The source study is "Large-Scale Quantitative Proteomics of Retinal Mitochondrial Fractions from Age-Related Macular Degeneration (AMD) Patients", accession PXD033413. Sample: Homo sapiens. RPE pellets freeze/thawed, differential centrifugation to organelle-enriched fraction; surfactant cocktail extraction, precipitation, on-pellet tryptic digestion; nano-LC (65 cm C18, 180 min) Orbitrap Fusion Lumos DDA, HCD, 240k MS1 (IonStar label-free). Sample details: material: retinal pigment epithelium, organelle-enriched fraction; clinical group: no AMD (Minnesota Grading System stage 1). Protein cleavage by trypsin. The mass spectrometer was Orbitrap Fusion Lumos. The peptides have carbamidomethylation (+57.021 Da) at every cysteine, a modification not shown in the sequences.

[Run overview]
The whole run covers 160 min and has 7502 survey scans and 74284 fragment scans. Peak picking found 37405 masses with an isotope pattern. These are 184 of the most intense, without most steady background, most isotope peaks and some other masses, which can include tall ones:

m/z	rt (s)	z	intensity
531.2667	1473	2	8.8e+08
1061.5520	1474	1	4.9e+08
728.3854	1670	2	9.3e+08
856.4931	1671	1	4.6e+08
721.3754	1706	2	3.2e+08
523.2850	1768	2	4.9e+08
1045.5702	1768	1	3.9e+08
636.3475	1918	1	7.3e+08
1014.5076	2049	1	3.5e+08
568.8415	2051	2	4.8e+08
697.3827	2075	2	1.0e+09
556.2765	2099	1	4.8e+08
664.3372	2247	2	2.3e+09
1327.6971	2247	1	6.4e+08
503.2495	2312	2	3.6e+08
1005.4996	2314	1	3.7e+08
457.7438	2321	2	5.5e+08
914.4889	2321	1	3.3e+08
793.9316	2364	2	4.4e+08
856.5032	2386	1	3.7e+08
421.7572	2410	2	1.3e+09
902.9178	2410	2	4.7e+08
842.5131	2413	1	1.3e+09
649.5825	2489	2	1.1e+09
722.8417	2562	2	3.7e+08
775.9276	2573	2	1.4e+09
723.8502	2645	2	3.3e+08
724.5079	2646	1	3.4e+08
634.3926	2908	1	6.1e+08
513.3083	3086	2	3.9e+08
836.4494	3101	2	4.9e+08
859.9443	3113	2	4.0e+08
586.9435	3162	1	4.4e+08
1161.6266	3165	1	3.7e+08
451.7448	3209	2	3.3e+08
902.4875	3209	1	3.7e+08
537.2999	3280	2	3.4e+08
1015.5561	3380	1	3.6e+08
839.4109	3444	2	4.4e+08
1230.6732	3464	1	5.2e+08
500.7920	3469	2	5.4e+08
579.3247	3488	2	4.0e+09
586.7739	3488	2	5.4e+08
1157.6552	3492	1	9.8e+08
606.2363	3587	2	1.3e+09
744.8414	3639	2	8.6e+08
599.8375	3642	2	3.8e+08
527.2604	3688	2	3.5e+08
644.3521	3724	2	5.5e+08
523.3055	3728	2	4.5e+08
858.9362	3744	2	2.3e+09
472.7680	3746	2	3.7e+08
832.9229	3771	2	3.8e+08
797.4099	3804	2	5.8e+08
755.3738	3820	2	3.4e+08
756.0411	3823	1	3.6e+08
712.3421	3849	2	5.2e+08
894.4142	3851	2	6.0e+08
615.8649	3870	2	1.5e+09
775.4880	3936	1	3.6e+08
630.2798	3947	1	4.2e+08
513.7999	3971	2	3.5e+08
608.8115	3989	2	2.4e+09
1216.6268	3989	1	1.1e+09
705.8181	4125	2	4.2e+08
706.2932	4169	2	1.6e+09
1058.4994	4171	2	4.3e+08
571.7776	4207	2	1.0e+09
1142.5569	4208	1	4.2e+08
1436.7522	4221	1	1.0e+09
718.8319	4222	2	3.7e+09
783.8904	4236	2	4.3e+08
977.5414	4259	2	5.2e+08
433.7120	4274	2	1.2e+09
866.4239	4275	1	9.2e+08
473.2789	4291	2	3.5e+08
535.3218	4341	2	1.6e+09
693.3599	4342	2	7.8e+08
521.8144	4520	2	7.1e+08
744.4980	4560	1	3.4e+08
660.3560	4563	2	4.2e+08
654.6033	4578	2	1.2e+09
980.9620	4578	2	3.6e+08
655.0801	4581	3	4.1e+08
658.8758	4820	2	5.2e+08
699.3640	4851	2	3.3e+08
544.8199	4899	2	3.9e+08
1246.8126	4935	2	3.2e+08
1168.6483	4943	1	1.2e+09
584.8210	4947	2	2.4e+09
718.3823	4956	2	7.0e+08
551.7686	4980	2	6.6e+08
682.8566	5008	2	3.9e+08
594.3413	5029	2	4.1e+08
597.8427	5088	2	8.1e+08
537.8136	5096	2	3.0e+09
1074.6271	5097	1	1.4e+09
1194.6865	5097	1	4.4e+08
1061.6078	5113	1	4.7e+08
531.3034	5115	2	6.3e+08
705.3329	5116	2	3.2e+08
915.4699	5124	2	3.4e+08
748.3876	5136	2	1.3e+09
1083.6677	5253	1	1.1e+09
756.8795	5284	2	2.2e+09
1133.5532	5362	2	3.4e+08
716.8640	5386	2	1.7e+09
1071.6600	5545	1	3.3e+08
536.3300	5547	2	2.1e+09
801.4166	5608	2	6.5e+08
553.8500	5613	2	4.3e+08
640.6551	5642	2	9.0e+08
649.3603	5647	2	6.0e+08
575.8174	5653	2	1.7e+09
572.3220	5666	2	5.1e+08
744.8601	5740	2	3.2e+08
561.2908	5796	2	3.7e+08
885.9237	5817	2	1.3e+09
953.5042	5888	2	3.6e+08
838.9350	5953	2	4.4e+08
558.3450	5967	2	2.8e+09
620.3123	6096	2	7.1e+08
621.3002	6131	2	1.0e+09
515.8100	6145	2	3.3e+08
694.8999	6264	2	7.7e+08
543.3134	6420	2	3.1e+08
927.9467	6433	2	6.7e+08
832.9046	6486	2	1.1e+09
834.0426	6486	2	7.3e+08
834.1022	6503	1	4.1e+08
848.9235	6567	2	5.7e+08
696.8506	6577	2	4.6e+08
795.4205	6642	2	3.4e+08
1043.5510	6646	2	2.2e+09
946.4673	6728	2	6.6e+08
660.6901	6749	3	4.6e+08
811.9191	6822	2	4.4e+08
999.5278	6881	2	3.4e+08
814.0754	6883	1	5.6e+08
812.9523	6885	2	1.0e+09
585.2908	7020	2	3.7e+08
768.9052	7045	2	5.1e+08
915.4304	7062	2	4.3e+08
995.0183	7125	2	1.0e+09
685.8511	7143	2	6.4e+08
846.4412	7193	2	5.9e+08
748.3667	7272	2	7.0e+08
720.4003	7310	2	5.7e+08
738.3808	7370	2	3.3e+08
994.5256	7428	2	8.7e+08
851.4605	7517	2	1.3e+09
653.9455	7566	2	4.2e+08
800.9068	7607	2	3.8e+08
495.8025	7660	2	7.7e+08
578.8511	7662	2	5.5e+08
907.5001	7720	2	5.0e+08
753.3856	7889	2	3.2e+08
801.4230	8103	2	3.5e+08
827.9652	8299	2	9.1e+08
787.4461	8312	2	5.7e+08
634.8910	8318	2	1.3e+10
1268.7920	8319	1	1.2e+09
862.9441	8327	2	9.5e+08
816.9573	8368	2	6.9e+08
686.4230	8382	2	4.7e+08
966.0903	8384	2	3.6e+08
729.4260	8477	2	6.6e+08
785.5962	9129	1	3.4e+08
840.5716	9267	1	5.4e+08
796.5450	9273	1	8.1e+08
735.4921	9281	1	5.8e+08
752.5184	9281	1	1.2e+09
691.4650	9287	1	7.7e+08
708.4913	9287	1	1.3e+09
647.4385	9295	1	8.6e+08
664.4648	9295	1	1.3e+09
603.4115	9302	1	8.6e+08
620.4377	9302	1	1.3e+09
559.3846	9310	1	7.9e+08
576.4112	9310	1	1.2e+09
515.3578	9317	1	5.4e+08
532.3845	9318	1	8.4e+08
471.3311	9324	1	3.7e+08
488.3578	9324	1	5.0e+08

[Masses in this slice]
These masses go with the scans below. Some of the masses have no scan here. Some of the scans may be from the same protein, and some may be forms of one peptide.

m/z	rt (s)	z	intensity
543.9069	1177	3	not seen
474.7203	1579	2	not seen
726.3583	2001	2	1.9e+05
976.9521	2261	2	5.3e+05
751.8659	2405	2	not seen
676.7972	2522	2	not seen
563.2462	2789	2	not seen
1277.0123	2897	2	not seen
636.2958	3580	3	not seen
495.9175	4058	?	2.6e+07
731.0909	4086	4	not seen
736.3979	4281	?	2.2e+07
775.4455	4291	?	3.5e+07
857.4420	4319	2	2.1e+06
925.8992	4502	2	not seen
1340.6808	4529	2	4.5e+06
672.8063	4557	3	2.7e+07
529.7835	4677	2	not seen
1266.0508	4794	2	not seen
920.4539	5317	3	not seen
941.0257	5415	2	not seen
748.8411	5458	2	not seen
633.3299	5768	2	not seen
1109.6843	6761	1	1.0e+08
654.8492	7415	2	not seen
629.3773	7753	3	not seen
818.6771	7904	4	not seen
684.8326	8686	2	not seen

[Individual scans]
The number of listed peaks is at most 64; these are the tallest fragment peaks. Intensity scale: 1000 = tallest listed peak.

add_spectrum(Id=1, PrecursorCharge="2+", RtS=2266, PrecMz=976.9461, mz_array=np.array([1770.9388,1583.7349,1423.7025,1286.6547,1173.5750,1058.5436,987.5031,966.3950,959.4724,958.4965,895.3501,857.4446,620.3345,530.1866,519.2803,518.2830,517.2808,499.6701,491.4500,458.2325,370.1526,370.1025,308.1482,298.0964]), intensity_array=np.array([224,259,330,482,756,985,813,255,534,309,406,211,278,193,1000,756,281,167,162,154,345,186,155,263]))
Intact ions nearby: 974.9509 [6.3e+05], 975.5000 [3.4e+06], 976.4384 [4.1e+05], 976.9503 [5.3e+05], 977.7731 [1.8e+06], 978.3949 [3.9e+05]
Putative peptide: TMHCHLDAPANAISVCR, 0.90
Assignments: 298.0964 int(HC), 370.1526 b3, 530.1866 b4, 895.3501 b7, 966.3950 b8, 987.5031 y9, 1058.5436 y10, 1173.5750 y11, 1286.6547 y12, 1423.7025 y13, 1583.7349 y14

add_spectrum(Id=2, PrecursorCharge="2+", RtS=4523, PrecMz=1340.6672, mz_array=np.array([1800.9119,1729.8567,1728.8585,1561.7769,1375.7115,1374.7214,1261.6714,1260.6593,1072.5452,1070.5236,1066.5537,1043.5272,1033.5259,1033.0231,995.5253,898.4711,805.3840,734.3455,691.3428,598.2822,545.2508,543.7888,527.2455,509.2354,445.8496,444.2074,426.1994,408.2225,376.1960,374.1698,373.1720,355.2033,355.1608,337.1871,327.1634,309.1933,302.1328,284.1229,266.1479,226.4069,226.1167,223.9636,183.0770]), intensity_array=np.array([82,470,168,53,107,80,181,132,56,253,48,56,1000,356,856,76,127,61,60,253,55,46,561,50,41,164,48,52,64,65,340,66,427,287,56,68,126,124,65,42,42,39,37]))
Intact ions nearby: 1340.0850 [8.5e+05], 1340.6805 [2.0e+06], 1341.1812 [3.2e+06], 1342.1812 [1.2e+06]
Putative peptide: [Acetyl]-SATAATAPPAAPAGEGGPPAPPPNLTSNR, 0.90
Assignments: 183.0770 b2-H2O, 226.1167 int(PAG), 266.1479 int(APP), 284.1229 b3-H2O, 302.1328 b3, 337.1871 int(APPA), 355.1608 b4-H2O, 373.1720 b4, 376.1960 y3, 408.2225 int(PAAPA), 426.1994 b5-H2O, 444.2074 b5, 527.2455 b6-H2O, 545.2508 b6, 598.2822 b7-H2O, 898.4711 y8, 995.5253 y9, 1033.0231 y22^2+, 1066.5537 y10, 1260.6593 y12, 1261.6714 y12 isotope, 1374.7214 y14, 1728.8585 y18

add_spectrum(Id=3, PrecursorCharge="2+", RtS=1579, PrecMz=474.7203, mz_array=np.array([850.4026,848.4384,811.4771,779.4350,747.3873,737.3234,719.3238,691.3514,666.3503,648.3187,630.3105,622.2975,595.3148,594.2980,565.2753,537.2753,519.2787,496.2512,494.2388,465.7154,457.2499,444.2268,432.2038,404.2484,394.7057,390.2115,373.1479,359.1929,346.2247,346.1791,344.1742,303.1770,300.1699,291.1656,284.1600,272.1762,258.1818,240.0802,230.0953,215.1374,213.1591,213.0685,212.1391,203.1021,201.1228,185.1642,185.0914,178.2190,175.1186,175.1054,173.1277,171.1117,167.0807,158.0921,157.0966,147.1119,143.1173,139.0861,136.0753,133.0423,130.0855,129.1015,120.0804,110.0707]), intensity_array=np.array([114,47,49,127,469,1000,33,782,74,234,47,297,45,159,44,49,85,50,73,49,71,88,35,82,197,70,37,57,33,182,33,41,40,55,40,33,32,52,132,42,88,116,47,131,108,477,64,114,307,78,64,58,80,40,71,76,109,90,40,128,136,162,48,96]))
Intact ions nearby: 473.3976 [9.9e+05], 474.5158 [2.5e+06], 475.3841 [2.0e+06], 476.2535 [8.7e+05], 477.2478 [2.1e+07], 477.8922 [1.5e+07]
Putative peptide: CPPGFSGAR, 0.99
Assignments: 120.0804 immonium F, 133.0423 a1, 158.0921 y1-NH3, 175.1186 y1, 230.0953 a2, 240.0802 b2-H2O, 303.1770 y3, 346.1791 y7^2+, 390.2115 y4, 394.7057 y8^2+, 465.7154 parent-H2O^2+, 537.2753 y5, 594.2980 y6, 691.3514 y7

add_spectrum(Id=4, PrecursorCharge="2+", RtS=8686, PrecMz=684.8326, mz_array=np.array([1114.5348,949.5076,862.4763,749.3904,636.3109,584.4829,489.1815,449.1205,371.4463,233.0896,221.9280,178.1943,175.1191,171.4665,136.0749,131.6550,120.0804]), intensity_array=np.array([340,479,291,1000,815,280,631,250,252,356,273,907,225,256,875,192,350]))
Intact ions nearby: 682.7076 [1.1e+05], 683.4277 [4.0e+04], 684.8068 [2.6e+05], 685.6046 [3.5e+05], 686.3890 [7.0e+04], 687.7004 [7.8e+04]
Putative peptide: GTPMHPKERCR, 0.60
Assignments: 175.1191 y1, 749.3904 b7

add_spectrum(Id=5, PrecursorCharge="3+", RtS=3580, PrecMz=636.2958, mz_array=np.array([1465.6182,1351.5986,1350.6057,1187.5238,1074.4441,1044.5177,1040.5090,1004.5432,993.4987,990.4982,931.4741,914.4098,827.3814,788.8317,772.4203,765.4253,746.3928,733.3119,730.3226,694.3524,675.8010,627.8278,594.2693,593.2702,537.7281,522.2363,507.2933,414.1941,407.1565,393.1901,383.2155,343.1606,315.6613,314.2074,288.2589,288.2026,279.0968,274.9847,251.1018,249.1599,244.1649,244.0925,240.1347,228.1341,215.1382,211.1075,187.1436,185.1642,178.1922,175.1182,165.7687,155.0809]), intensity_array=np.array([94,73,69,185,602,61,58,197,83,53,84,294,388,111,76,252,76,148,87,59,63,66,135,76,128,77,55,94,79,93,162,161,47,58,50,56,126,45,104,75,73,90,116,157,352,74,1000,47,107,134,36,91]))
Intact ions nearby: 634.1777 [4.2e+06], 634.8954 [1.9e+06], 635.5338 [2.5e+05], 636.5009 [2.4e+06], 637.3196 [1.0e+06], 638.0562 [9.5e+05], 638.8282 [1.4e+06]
Putative peptide: TIVQDYICSPHAESMR, 0.99
Assignments: 175.1182 y1, 187.1436 a2, 215.1382 b2, 228.1341 int(VQ), 244.0925 int(QD), 251.1018 int(DY-CO), 279.0968 int(DY), 314.2074 b3, 343.1606 int(VQD), 393.1901 y3, 407.1565 int(QDY), 414.1941 y7^2+, 522.2363 y4, 537.7281 y9^2+, 593.2702 y5, 594.2693 y10^2+, 675.8010 y11^2+, 730.3226 y6, 733.3119 y12^2+, 788.8317 y13-NH3^2+, 827.3814 y7, 914.4098 y8, 1074.4441 y9, 1187.5238 y10, 1350.6057 y11, 1351.5986 y11 isotope, 1465.6182 y12

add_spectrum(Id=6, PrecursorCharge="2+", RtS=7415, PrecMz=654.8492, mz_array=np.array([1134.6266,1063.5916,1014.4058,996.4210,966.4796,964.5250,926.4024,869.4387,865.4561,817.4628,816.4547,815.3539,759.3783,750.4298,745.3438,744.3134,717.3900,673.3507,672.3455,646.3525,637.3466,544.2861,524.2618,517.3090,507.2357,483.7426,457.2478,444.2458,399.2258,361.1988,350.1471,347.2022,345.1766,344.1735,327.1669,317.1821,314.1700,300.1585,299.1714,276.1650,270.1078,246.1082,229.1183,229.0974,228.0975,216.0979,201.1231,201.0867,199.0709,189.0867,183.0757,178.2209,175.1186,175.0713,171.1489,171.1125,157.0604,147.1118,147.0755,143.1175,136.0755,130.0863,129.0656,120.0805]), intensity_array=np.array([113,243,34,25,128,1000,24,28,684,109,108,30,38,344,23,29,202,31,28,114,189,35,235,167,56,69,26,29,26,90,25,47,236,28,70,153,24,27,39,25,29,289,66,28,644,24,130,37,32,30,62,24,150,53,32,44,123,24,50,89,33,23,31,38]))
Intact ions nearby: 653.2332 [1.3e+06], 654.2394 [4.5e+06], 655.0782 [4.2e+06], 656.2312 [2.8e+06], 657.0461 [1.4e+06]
Putative peptide: SSAVVDLLYWR, 0.99
Assignments: 136.0755 immonium Y, 143.1175 int(AV-CO), 147.0755 a2, 157.0604 b2-H2O, 171.1125 int(AV), 175.0713 b2, 175.1186 y1, 201.1231 int(DL-CO), 228.0975 b3-H2O, 229.1183 int(DL), 246.1082 b3, 314.1700 int(VVD), 317.1821 a4, 327.1669 b4-H2O, 344.1735 y2-NH3, 345.1766 b4, 350.1471 int(YW), 361.1988 y2, 444.2458 b5, 507.2357 y3-NH3, 524.2618 y3, 637.3466 y4, 750.4298 y5, 865.4561 y6, 964.5250 y7, 1063.5916 y8, 1134.6266 y9
Likely also present: DTNGENIAESLVAEGLATR (3+), giving 276.1650 y2, 347.2022 y3, 517.3090 y5, 646.3525 y6, 717.3900 y7, 744.3134 b7, 815.3539 b8, 816.4547 y8

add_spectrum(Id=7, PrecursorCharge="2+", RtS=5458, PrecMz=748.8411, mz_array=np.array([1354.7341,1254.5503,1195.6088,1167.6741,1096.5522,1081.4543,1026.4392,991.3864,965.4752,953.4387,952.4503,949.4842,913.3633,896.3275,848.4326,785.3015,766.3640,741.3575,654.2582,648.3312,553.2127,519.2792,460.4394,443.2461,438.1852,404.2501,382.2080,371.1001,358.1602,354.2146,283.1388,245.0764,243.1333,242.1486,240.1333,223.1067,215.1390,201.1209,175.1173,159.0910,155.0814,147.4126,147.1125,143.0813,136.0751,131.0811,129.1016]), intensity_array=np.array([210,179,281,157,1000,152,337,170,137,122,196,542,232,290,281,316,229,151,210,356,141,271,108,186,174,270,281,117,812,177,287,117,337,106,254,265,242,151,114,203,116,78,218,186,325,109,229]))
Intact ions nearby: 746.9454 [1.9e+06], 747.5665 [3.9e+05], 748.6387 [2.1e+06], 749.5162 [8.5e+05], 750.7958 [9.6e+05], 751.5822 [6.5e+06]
Putative peptide: LEDIIQMTDCMK, 0.99
Assignments: 129.1016 y1-H2O, 147.1125 y1, 215.1390 a2, 243.1333 b2, 358.1602 b3, 438.1852 y3, 553.2127 y4, 654.2582 y5, 785.3015 y6, 896.3275 y7-NH3, 913.3633 y7, 1026.4392 y8, 1254.5503 y10

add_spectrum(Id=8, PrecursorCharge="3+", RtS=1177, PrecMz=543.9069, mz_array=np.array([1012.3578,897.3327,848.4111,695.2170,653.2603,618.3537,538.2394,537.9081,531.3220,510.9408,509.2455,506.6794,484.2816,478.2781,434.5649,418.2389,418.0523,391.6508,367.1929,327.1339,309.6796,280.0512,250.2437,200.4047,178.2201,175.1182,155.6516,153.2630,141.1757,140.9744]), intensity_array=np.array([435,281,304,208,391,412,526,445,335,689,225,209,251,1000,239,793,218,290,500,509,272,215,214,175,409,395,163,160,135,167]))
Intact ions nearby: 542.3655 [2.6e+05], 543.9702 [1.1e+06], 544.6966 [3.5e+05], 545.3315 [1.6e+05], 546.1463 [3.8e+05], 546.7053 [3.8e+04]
Putative peptide: RHDEDEDDSLKDR, 0.99
Assignments: 175.1182 y1, 309.6796 y5^2+, 327.1339 b5^2+, 367.1929 y6^2+, 391.6508 b6^2+, 418.2389 y3, 506.6794 b8^2+, 531.3220 y4, 537.9081 parent-H2O^3+, 538.2394 b4, 618.3537 y5, 653.2603 b5, 848.4111 y7, 897.3327 b7, 1012.3578 b8

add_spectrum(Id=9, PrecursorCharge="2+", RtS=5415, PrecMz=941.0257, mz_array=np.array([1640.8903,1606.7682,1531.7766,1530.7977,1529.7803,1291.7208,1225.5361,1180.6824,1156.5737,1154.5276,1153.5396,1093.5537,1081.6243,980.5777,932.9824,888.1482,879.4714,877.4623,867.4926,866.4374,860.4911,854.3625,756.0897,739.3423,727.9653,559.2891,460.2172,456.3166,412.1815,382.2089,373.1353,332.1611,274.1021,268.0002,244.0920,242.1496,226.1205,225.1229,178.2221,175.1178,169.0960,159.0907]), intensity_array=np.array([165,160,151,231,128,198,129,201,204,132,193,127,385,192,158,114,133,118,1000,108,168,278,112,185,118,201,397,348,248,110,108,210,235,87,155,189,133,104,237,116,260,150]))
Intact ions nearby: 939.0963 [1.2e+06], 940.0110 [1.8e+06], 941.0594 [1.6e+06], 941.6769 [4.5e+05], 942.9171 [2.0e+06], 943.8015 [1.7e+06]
Putative peptide: LQPAYQVTLPGQEPIVK, 0.90
Assignments: 225.1229 b2-NH3, 242.1496 b2, 332.1611 int(PAY), 412.1815 int(PGQE), 456.3166 y4, 460.2172 int(QPAY), 559.2891 int(PAYQV), 867.4926 y8, 980.5777 y9, 1081.6243 y10, 1180.6824 y11, 1291.7208 y12-NH3

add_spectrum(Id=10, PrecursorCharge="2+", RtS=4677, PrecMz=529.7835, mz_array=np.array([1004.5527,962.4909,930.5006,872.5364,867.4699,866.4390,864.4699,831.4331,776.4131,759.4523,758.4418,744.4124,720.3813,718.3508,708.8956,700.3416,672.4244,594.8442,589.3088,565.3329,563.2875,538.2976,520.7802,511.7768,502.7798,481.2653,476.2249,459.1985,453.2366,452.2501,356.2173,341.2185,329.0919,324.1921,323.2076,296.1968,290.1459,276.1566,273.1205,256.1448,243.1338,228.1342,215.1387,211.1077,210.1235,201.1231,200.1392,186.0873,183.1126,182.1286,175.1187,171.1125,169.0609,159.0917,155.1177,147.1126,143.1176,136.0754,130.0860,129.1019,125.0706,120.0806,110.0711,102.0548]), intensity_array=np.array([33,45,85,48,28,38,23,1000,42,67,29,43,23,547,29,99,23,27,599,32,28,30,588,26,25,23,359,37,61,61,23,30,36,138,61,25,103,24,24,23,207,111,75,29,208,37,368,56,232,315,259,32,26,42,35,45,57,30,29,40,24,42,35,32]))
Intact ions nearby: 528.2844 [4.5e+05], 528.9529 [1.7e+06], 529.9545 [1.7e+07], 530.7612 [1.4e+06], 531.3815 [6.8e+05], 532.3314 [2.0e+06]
Putative peptide: QVLELWDR, 0.99
Assignments: 102.0548 immonium E, 159.0917 immonium W, 175.1187 y1, 200.1392 a2, 210.1235 b2-H2O, 211.1077 b2-NH3, 215.1387 int(LE-CO), 228.1342 b2, 243.1338 int(LE), 273.1205 y2-NH3, 290.1459 y2, 323.2076 b3-H2O, 324.1921 b3-NH3, 341.2185 b3, 356.2173 int(LEL), 452.2501 b4-H2O, 453.2366 b4-NH3, 459.1985 y3-NH3, 476.2249 y3, 520.7802 parent-H2O^2+, 565.3329 b5-H2O, 589.3088 y4, 700.3416 y5-H2O, 718.3508 y5, 831.4331 y6, 866.4390 b7-H2O, 930.5006 y7

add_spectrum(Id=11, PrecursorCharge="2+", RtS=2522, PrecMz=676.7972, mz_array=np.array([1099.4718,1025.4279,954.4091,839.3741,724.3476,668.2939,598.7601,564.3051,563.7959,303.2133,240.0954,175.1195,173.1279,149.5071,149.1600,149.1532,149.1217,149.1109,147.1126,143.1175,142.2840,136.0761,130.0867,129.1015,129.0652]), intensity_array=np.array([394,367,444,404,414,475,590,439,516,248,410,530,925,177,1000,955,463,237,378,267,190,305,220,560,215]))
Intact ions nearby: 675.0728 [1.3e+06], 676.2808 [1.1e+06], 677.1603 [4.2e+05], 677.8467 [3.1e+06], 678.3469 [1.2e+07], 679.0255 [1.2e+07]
Putative peptide: QQAADDCEFLR, 0.99
Assignments: 175.1195 y1, 240.0954 b2-NH3, 564.3051 y4, 668.2939 parent-NH3^2+, 724.3476 y5, 839.3741 y6, 954.4091 y7, 1025.4279 y8

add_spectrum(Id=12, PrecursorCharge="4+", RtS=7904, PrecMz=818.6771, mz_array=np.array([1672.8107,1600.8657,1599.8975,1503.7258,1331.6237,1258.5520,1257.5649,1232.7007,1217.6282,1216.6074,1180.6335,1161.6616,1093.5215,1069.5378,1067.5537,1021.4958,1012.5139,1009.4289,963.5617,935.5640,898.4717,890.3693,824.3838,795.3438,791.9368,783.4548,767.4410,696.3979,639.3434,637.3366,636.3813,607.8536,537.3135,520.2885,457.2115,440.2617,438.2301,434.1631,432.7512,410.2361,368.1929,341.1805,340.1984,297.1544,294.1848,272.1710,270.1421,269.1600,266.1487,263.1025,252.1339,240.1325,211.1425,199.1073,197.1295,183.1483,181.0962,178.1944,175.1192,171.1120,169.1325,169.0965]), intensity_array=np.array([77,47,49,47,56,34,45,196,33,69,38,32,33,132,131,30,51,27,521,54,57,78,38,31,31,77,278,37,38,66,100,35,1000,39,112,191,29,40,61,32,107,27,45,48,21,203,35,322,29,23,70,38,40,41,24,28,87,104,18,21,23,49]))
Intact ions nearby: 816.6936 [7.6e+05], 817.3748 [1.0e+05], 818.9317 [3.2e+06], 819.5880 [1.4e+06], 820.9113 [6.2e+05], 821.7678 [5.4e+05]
Putative peptide: KPAAGLSAAPVPTAPAAGAPLMDFGNDFVPPAPR, 0.99
Assignments: 169.0965 int(PA), 169.1325 int(PV-CO), 171.1120 int(GL), 175.1192 y1, 181.0962 int(PT-H2O), 183.1483 int(PL-CO), 197.1295 int(PV), 199.1073 int(PT), 211.1425 int(PL), 240.1325 int(PAA), 252.1339 int(PTA-H2O), 263.1025 int(DF), 266.1487 int(PPA), 269.1600 y5^2+, 270.1421 int(PTA), 272.1710 y2, 297.1544 int(PAAG), 341.1805 int(TAPA), 368.1929 int(PAAGA), 410.2361 int(PAAGL), 432.7512 b10^2+, 434.1631 int(DFGN), 440.2617 y4, 457.2115 int(PLMD), 520.2885 y5-NH3, 537.3135 y5, 607.8536 b14-H2O^2+, 636.3813 y6, 696.3979 b8, 767.4410 b9, 783.4548 y7, 791.9368 b19-NH3^2+, 898.4717 y8, 935.5640 a11, 963.5617 b11, 1012.5139 y9, 1069.5378 y10, 1161.6616 b13, 1216.6074 y11, 1232.7007 b14, 1331.6237 y12, 1599.8975 b19, 1672.8107 y15

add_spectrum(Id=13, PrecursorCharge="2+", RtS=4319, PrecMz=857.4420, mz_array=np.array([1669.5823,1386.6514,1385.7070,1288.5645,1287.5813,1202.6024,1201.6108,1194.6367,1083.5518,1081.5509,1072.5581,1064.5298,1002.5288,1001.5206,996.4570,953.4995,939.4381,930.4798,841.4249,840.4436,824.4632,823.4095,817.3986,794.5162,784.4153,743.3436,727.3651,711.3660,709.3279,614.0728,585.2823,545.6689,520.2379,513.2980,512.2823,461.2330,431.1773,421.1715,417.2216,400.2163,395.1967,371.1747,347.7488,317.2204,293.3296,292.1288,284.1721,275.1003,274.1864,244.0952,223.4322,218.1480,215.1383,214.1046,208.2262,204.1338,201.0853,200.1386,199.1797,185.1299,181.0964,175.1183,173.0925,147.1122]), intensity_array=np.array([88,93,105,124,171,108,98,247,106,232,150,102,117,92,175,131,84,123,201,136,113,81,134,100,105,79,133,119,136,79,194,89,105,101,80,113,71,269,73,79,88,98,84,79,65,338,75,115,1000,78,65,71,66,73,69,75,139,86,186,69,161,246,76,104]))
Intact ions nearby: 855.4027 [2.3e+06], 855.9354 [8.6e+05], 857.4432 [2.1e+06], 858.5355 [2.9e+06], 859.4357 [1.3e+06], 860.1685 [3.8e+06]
Putative peptide: YQEVIQELAQVEHK, 0.99
Assignments: 147.1122 y1, 275.1003 b2-NH3, 284.1721 y2, 292.1288 b2, 395.1967 y3-H2O, 421.1715 b3, 512.2823 y4, 520.2379 b4, 711.3660 y6, 824.4632 y7, 953.4995 y8, 1064.5298 y9-NH3, 1081.5509 y9, 1194.6367 y10, 1202.6024 b10

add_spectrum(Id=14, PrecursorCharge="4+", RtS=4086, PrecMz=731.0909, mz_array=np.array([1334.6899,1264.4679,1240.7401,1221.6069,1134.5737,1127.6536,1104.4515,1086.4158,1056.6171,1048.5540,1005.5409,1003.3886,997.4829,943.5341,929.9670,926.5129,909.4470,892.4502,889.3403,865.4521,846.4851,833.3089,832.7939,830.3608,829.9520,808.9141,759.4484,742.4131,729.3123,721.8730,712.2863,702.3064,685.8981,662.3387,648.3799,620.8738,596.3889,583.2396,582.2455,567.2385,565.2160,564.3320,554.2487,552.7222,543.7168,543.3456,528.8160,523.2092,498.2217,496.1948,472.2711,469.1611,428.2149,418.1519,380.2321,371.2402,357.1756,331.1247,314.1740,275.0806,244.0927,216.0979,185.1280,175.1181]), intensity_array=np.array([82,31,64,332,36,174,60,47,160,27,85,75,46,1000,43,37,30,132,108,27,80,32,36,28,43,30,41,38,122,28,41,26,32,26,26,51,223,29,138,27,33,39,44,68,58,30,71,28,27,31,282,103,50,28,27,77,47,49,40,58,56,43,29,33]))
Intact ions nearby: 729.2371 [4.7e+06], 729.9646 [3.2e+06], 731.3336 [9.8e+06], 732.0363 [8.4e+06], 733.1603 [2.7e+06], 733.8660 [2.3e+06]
Putative peptide: NCGHIFCNTCSSNELALPSYPKPVR, 0.99
Assignments: 175.1181 y1, 185.1280 int(LA), 216.0979 int(NT), 244.0927 int(NE), 275.0806 b2, 331.1247 int(SNE), 357.1756 int(NEL), 371.2402 y3, 380.2321 y6^2+, 428.2149 int(NELA), 469.1611 b4, 472.2711 y8^2+, 528.8160 y9^2+, 543.7168 b9-H2O^2+, 552.7222 b9^2+, 554.2487 a5, 564.3320 y10^2+, 565.2160 b5-NH3, 582.2455 b5, 596.3889 y5, 620.8738 y11^2+, 712.2863 b6-NH3, 729.3123 b6, 742.4131 y13^2+, 759.4484 y6, 832.7939 b14-NH3^2+, 846.4851 y7, 889.3403 b7, 926.5129 y8-NH3, 943.5341 y8, 1003.3886 b8, 1056.6171 y9, 1086.4158 b9-H2O, 1104.4515 b9, 1127.6536 y10, 1240.7401 y11, 1264.4679 b10
Likely also present: KISEIEDAAFLAR (2+), giving 648.3799 y6, 892.4502 y8, 1005.5409 y9, 1134.5737 y10, 1221.6069 y11, 1334.6899 y12

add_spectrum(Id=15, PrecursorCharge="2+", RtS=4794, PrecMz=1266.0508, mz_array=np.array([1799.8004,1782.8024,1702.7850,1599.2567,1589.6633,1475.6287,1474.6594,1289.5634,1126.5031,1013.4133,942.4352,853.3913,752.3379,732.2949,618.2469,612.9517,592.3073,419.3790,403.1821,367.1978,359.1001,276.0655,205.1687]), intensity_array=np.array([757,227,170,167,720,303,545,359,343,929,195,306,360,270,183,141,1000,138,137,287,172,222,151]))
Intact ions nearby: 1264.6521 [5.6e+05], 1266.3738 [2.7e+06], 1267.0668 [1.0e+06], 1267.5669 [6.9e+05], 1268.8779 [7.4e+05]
Putative peptide: GALCDTNPLN[Deamidated]GQYICTCPQGYK, 0.85 or GALCDTNPLNGQ[Deamidated]YICTCPQGYK, 0.05
Localization is not certain.
Assignments (top candidate): 276.0655 int(CD), 367.1978 y3, 592.3073 y5, 618.2469 b6, 732.2949 b7, 752.3379 y6, 853.3913 y7, 942.4352 b9, 1013.4133 y8, 1126.5031 y9, 1289.5634 y10, 1474.6594 y12, 1589.6633 y13, 1782.8024 y15-NH3, 1799.8004 y15

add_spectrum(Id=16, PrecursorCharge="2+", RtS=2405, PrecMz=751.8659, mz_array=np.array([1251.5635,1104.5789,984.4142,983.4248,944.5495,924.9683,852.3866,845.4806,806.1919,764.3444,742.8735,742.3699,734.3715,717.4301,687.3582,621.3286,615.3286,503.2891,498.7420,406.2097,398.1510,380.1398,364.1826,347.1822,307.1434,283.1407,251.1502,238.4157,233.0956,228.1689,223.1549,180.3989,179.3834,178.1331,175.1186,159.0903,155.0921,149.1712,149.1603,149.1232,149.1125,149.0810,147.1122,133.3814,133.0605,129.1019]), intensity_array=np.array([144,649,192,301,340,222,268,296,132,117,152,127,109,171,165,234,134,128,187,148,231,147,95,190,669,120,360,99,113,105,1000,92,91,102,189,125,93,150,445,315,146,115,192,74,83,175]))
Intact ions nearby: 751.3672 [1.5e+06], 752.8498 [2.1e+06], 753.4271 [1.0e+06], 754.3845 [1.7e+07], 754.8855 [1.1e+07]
Putative peptide: EMHCVQTIASVAR as its M+1 isotope, 0.99
Assignments: 175.1186 y1, 233.0956 a2, 380.1398 b3-H2O, 398.1510 b3, 503.2891 y5, 621.3286 y11^2+, 717.4301 y7, 742.3699 parent-H2O^2+, 742.8735 parent-H2O^2+ isotope, 845.4806 y8, 944.5495 y9, 1104.5789 y10

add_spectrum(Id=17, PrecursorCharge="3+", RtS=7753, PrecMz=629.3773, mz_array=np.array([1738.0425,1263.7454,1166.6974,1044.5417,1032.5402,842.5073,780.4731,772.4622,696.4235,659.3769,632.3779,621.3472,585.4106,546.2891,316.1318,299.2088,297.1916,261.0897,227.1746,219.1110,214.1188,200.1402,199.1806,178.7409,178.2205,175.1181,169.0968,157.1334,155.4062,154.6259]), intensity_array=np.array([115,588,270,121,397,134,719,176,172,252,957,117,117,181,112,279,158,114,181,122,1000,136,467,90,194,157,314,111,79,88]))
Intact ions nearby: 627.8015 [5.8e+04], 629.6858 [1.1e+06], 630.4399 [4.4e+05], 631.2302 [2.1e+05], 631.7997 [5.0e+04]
Putative peptide: AAALPAKPPNLDAALALLR, 0.90
Assignments: 169.0968 int(PA), 175.1181 y1, 199.1806 int(LL-CO), 200.1402 int(AK), 214.1188 b3, 227.1746 int(LL), 297.1916 int(PAK), 585.4106 y5, 632.3779 y12^2+, 696.4235 y13^2+, 780.4731 y15^2+, 842.5073 y8, 1166.6974 y11, 1263.7454 y12

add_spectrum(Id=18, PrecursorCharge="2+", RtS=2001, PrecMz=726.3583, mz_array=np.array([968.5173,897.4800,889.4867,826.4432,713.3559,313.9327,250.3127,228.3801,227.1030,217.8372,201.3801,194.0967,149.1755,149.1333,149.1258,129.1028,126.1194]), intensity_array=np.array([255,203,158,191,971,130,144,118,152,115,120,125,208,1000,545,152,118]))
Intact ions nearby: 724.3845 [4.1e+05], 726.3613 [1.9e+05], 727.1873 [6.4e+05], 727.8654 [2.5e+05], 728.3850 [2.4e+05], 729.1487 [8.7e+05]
Putative peptide: AGPEEAALPPEQSR, 0.90
Assignments: 713.3559 y6, 826.4432 y7, 897.4800 y8, 968.5173 y9

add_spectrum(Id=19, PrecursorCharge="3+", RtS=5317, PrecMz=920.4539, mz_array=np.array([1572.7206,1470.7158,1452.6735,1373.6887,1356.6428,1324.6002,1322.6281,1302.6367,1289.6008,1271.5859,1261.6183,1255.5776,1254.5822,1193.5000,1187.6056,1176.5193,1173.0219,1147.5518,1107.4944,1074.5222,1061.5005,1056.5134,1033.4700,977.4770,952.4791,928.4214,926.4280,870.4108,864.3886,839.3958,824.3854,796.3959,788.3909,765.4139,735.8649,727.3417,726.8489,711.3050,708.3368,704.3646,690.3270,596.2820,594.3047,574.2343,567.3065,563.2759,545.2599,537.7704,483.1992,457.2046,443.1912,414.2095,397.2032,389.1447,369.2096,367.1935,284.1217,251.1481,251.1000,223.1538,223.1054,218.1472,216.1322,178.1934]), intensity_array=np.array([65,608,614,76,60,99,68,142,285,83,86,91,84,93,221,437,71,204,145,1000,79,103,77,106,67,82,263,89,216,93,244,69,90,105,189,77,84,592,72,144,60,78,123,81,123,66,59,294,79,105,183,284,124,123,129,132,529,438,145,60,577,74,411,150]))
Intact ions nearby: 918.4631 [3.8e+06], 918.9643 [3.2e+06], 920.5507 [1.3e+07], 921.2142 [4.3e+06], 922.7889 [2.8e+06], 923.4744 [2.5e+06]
Putative peptide: SYSKPPQCLDIPADLPLCHTVGYK, 0.99
Assignments: 216.1322 int(SK), 223.1054 a2, 251.1000 b2, 284.1217 int(PAD), 367.1935 y3, 389.1447 int(CLD), 397.2032 int(DIPA), 483.1992 int(PPQC), 537.7704 y9^2+, 545.2599 b5-H2O, 563.2759 b5, 567.3065 y5, 594.3047 y10^2+, 596.2820 int(PPQCL), 704.3646 y6, 708.3368 int(PLCHTV), 711.3050 int(PPQCLD), 726.8489 y13-H2O^2+, 727.3417 y13-NH3^2+, 735.8649 y13^2+, 788.3909 b7, 864.3886 y7, 977.4770 y8, 1056.5134 y9-H2O, 1061.5005 b9, 1074.5222 y9, 1147.5518 b20^2+, 1176.5193 b10, 1187.6056 y10, 1261.6183 a11, 1271.5859 b11-H2O, 1289.6008 b11, 1302.6367 y11, 1356.6428 y12-NH3, 1373.6887 y12, 1470.7158 y13, 1572.7206 b14

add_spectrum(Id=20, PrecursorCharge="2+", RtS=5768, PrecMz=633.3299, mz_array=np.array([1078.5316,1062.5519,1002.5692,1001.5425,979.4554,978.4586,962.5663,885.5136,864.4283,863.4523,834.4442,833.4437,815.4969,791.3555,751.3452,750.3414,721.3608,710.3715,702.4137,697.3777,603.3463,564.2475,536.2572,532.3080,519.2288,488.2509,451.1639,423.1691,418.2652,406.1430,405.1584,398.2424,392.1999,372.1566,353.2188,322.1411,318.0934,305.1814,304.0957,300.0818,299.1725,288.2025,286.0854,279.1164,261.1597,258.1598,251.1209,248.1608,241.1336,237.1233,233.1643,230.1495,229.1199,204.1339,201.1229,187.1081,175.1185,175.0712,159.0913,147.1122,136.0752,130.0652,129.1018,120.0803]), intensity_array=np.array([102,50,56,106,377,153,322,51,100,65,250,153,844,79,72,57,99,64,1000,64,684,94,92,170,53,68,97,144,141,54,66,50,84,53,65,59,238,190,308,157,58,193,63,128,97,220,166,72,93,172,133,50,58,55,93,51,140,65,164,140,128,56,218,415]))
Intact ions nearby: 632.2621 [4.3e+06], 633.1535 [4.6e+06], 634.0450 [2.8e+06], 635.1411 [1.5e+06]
Putative peptide: GDMFLVANLGTK, 0.99
Assignments: 120.0803 immonium F, 129.1018 y1-H2O, 147.1122 y1, 230.1495 y2-H2O, 233.1643 int(FL-CO), 248.1608 y2, 251.1209 int(MF-CO), 261.1597 int(FL), 279.1164 int(MF), 286.0854 b3-H2O, 299.1725 int(ANL), 304.0957 b3, 305.1814 y3, 392.1999 int(MFL), 398.2424 int(LVAN), 418.2652 y4, 423.1691 a4, 451.1639 b4, 532.3080 y5, 564.2475 b5, 603.3463 y6, 702.4137 y7, 815.4969 y8, 962.5663 y9

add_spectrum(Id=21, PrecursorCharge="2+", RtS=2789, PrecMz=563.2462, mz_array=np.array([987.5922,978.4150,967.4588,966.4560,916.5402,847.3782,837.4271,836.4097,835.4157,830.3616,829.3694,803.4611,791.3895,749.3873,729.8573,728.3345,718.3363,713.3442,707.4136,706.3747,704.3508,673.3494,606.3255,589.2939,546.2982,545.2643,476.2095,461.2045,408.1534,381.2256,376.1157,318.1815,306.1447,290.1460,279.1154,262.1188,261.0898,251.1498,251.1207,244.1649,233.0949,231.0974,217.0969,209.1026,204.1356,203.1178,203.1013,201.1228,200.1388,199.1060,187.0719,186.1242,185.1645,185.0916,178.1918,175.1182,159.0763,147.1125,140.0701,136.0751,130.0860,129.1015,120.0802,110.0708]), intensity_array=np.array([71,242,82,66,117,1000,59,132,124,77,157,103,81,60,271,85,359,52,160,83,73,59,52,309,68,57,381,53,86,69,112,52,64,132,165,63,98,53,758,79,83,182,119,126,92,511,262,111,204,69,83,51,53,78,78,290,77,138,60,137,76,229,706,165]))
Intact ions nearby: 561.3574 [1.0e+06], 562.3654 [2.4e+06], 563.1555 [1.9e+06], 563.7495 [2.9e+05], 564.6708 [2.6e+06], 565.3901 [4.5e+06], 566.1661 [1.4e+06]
Putative peptide: FMEELGEDR, 0.99
Assignments: 120.0802 immonium F, 159.0763 int(GE-CO), 175.1182 y1, 187.0719 int(GE), 233.0949 int(ME-CO), 251.1207 a2, 261.0898 int(ME), 279.1154 b2, 290.1460 y2, 408.1534 b3, 476.2095 y4, 589.2939 y5, 718.3363 y6, 829.3694 y7-H2O, 847.3782 y7, 978.4150 y8

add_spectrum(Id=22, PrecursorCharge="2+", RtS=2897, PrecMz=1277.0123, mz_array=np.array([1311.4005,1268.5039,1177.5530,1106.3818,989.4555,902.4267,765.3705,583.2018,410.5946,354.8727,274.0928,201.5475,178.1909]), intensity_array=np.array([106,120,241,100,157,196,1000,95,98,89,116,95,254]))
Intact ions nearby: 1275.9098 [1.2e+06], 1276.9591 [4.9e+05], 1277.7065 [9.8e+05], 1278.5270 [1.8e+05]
Putative peptide: CASGFTGEDCQYSTSHPCFVSR, 0.60
Assignments: 765.3705 y6, 902.4267 y7, 989.4555 y8, 1177.5530 y10, 1268.5039 parent-NH3^2+

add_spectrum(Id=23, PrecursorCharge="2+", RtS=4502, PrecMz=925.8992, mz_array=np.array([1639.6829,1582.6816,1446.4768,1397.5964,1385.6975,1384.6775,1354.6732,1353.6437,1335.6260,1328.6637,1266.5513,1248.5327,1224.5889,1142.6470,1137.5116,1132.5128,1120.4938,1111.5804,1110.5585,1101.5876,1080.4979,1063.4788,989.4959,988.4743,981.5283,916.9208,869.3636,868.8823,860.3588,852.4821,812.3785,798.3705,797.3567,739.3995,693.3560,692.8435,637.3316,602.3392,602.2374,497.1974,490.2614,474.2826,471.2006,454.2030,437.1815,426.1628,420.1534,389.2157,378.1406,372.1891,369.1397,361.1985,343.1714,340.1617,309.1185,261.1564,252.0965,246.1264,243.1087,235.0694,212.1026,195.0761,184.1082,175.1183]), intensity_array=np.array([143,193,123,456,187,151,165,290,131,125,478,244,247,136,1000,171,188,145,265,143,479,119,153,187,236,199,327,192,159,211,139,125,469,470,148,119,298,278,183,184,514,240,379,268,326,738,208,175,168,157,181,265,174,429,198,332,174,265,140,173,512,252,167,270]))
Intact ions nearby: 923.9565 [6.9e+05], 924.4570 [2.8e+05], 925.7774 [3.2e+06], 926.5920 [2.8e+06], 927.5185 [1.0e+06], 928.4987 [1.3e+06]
Putative peptide: NPGGQMEGPWCFTQNK, 0.99
Assignments: 184.1082 a2, 195.0761 b2-NH3, 212.1026 b2, 243.1087 int(QN), 252.0965 b3-NH3, 261.1564 y2, 309.1185 b4-NH3, 340.1617 int(PGGQ), 372.1891 y3-NH3, 389.2157 y3, 437.1815 b5-NH3, 454.2030 b5, 471.2006 int(PGGQM), 490.2614 y4, 637.3316 y5, 797.3567 y6, 860.3588 y15-NH3^2+, 868.8823 y15^2+, 1063.4788 y8-NH3, 1080.4979 y8, 1120.4938 y9-NH3, 1137.5116 y9, 1248.5327 y10-H2O, 1266.5513 y10, 1397.5964 y11, 1582.6816 y13, 1639.6829 y14

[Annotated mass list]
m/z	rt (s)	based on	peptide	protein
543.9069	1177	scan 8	RHDEDEDDSLKDR	FRYL
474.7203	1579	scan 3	CPPGFSGAR	NOTCH2
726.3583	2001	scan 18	AGPEEAALPPEQSR	TMX4
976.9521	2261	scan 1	TMHCHLDAPANAISVCR	WDR24
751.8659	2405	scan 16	EMHCVQTIASVAR as its M+1 isotope	WDR24
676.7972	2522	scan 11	QQAADDCEFLR	HIP1
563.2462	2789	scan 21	FMEELGEDR	ROR2
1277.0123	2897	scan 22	CASGFTGEDCQYSTSHPCFVSR (uncertain)	NOTCH2 (or a close relative), if the peptide is right
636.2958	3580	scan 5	TIVQDYICSPHAESMR	RASGRF2
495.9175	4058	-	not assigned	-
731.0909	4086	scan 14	NCGHIFCNTCSSNELALPSYPKPVR	RUFY1
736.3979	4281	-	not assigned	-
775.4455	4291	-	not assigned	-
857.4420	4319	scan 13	YQEVIQELAQVEHK	ZFYVE26
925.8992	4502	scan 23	NPGGQMEGPWCFTQNK	ROR2
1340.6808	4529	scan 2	[Acetyl]-SATAATAPPAAPAGEGGPPAPPPNLTSNR	VAMP2
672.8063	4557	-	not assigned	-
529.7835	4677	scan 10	QVLELWDR	TMEM245
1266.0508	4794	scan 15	GALCDTNPLN[Deamidated]GQYICTCPQGYK (site uncertain)	NOTCH2
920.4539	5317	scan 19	SYSKPPQCLDIPADLPLCHTVGYK	SFRP5
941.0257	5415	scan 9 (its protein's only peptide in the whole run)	LQPAYQVTLPGQEPIVK	EIF2D (rests on one peptide)
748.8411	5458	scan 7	LEDIIQMTDCMK	RASGRF2
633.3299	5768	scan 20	GDMFLVANLGTK	BTD
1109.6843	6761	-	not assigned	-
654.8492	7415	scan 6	SSAVVDLLYWR	a variant or close relative of RTN4
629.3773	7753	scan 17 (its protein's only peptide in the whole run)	AAALPAKPPNLDAALALLR	FAM89A (rests on one peptide)
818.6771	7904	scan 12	KPAAGLSAAPVPTAPAAGAPLMDFGNDFVPPAPR	RTN4
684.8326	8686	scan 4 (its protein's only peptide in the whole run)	GTPMHPKERCR (uncertain)	MMEL1, if the peptide is right (rests on one peptide)

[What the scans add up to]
- Scans 1 and 16: 2 peptides of GATOR2 complex protein WDR24 (WDR24, Q96S15). These scans cover residues 20-36 and 244-256 of its 790 residues.
- Scans 3 and 15: 2 peptides of Neurogenic locus notch homolog protein 2 (NOTCH2, Q04721). These scans cover residues 387-408 and 1333-1341 of its 2471 residues. Scan 22 may belong here too.
- Scans 5 and 7: 2 peptides of Ras-specific guanine nucleotide-releasing factor 2 (RASGRF2, O14827). These scans cover residues 227-242 and 983-994 of its 1237 residues.
- Scans 6 and 12: 2 peptides of Reticulon-4 (RTN4, Q9NQC3) or of its close relatives.
- Scans 21 and 23: 2 peptides of Tyrosine-protein kinase transmembrane receptor ROR2 (ROR2, Q01974). These scans cover residues 367-382 and 475-483 of its 943 residues.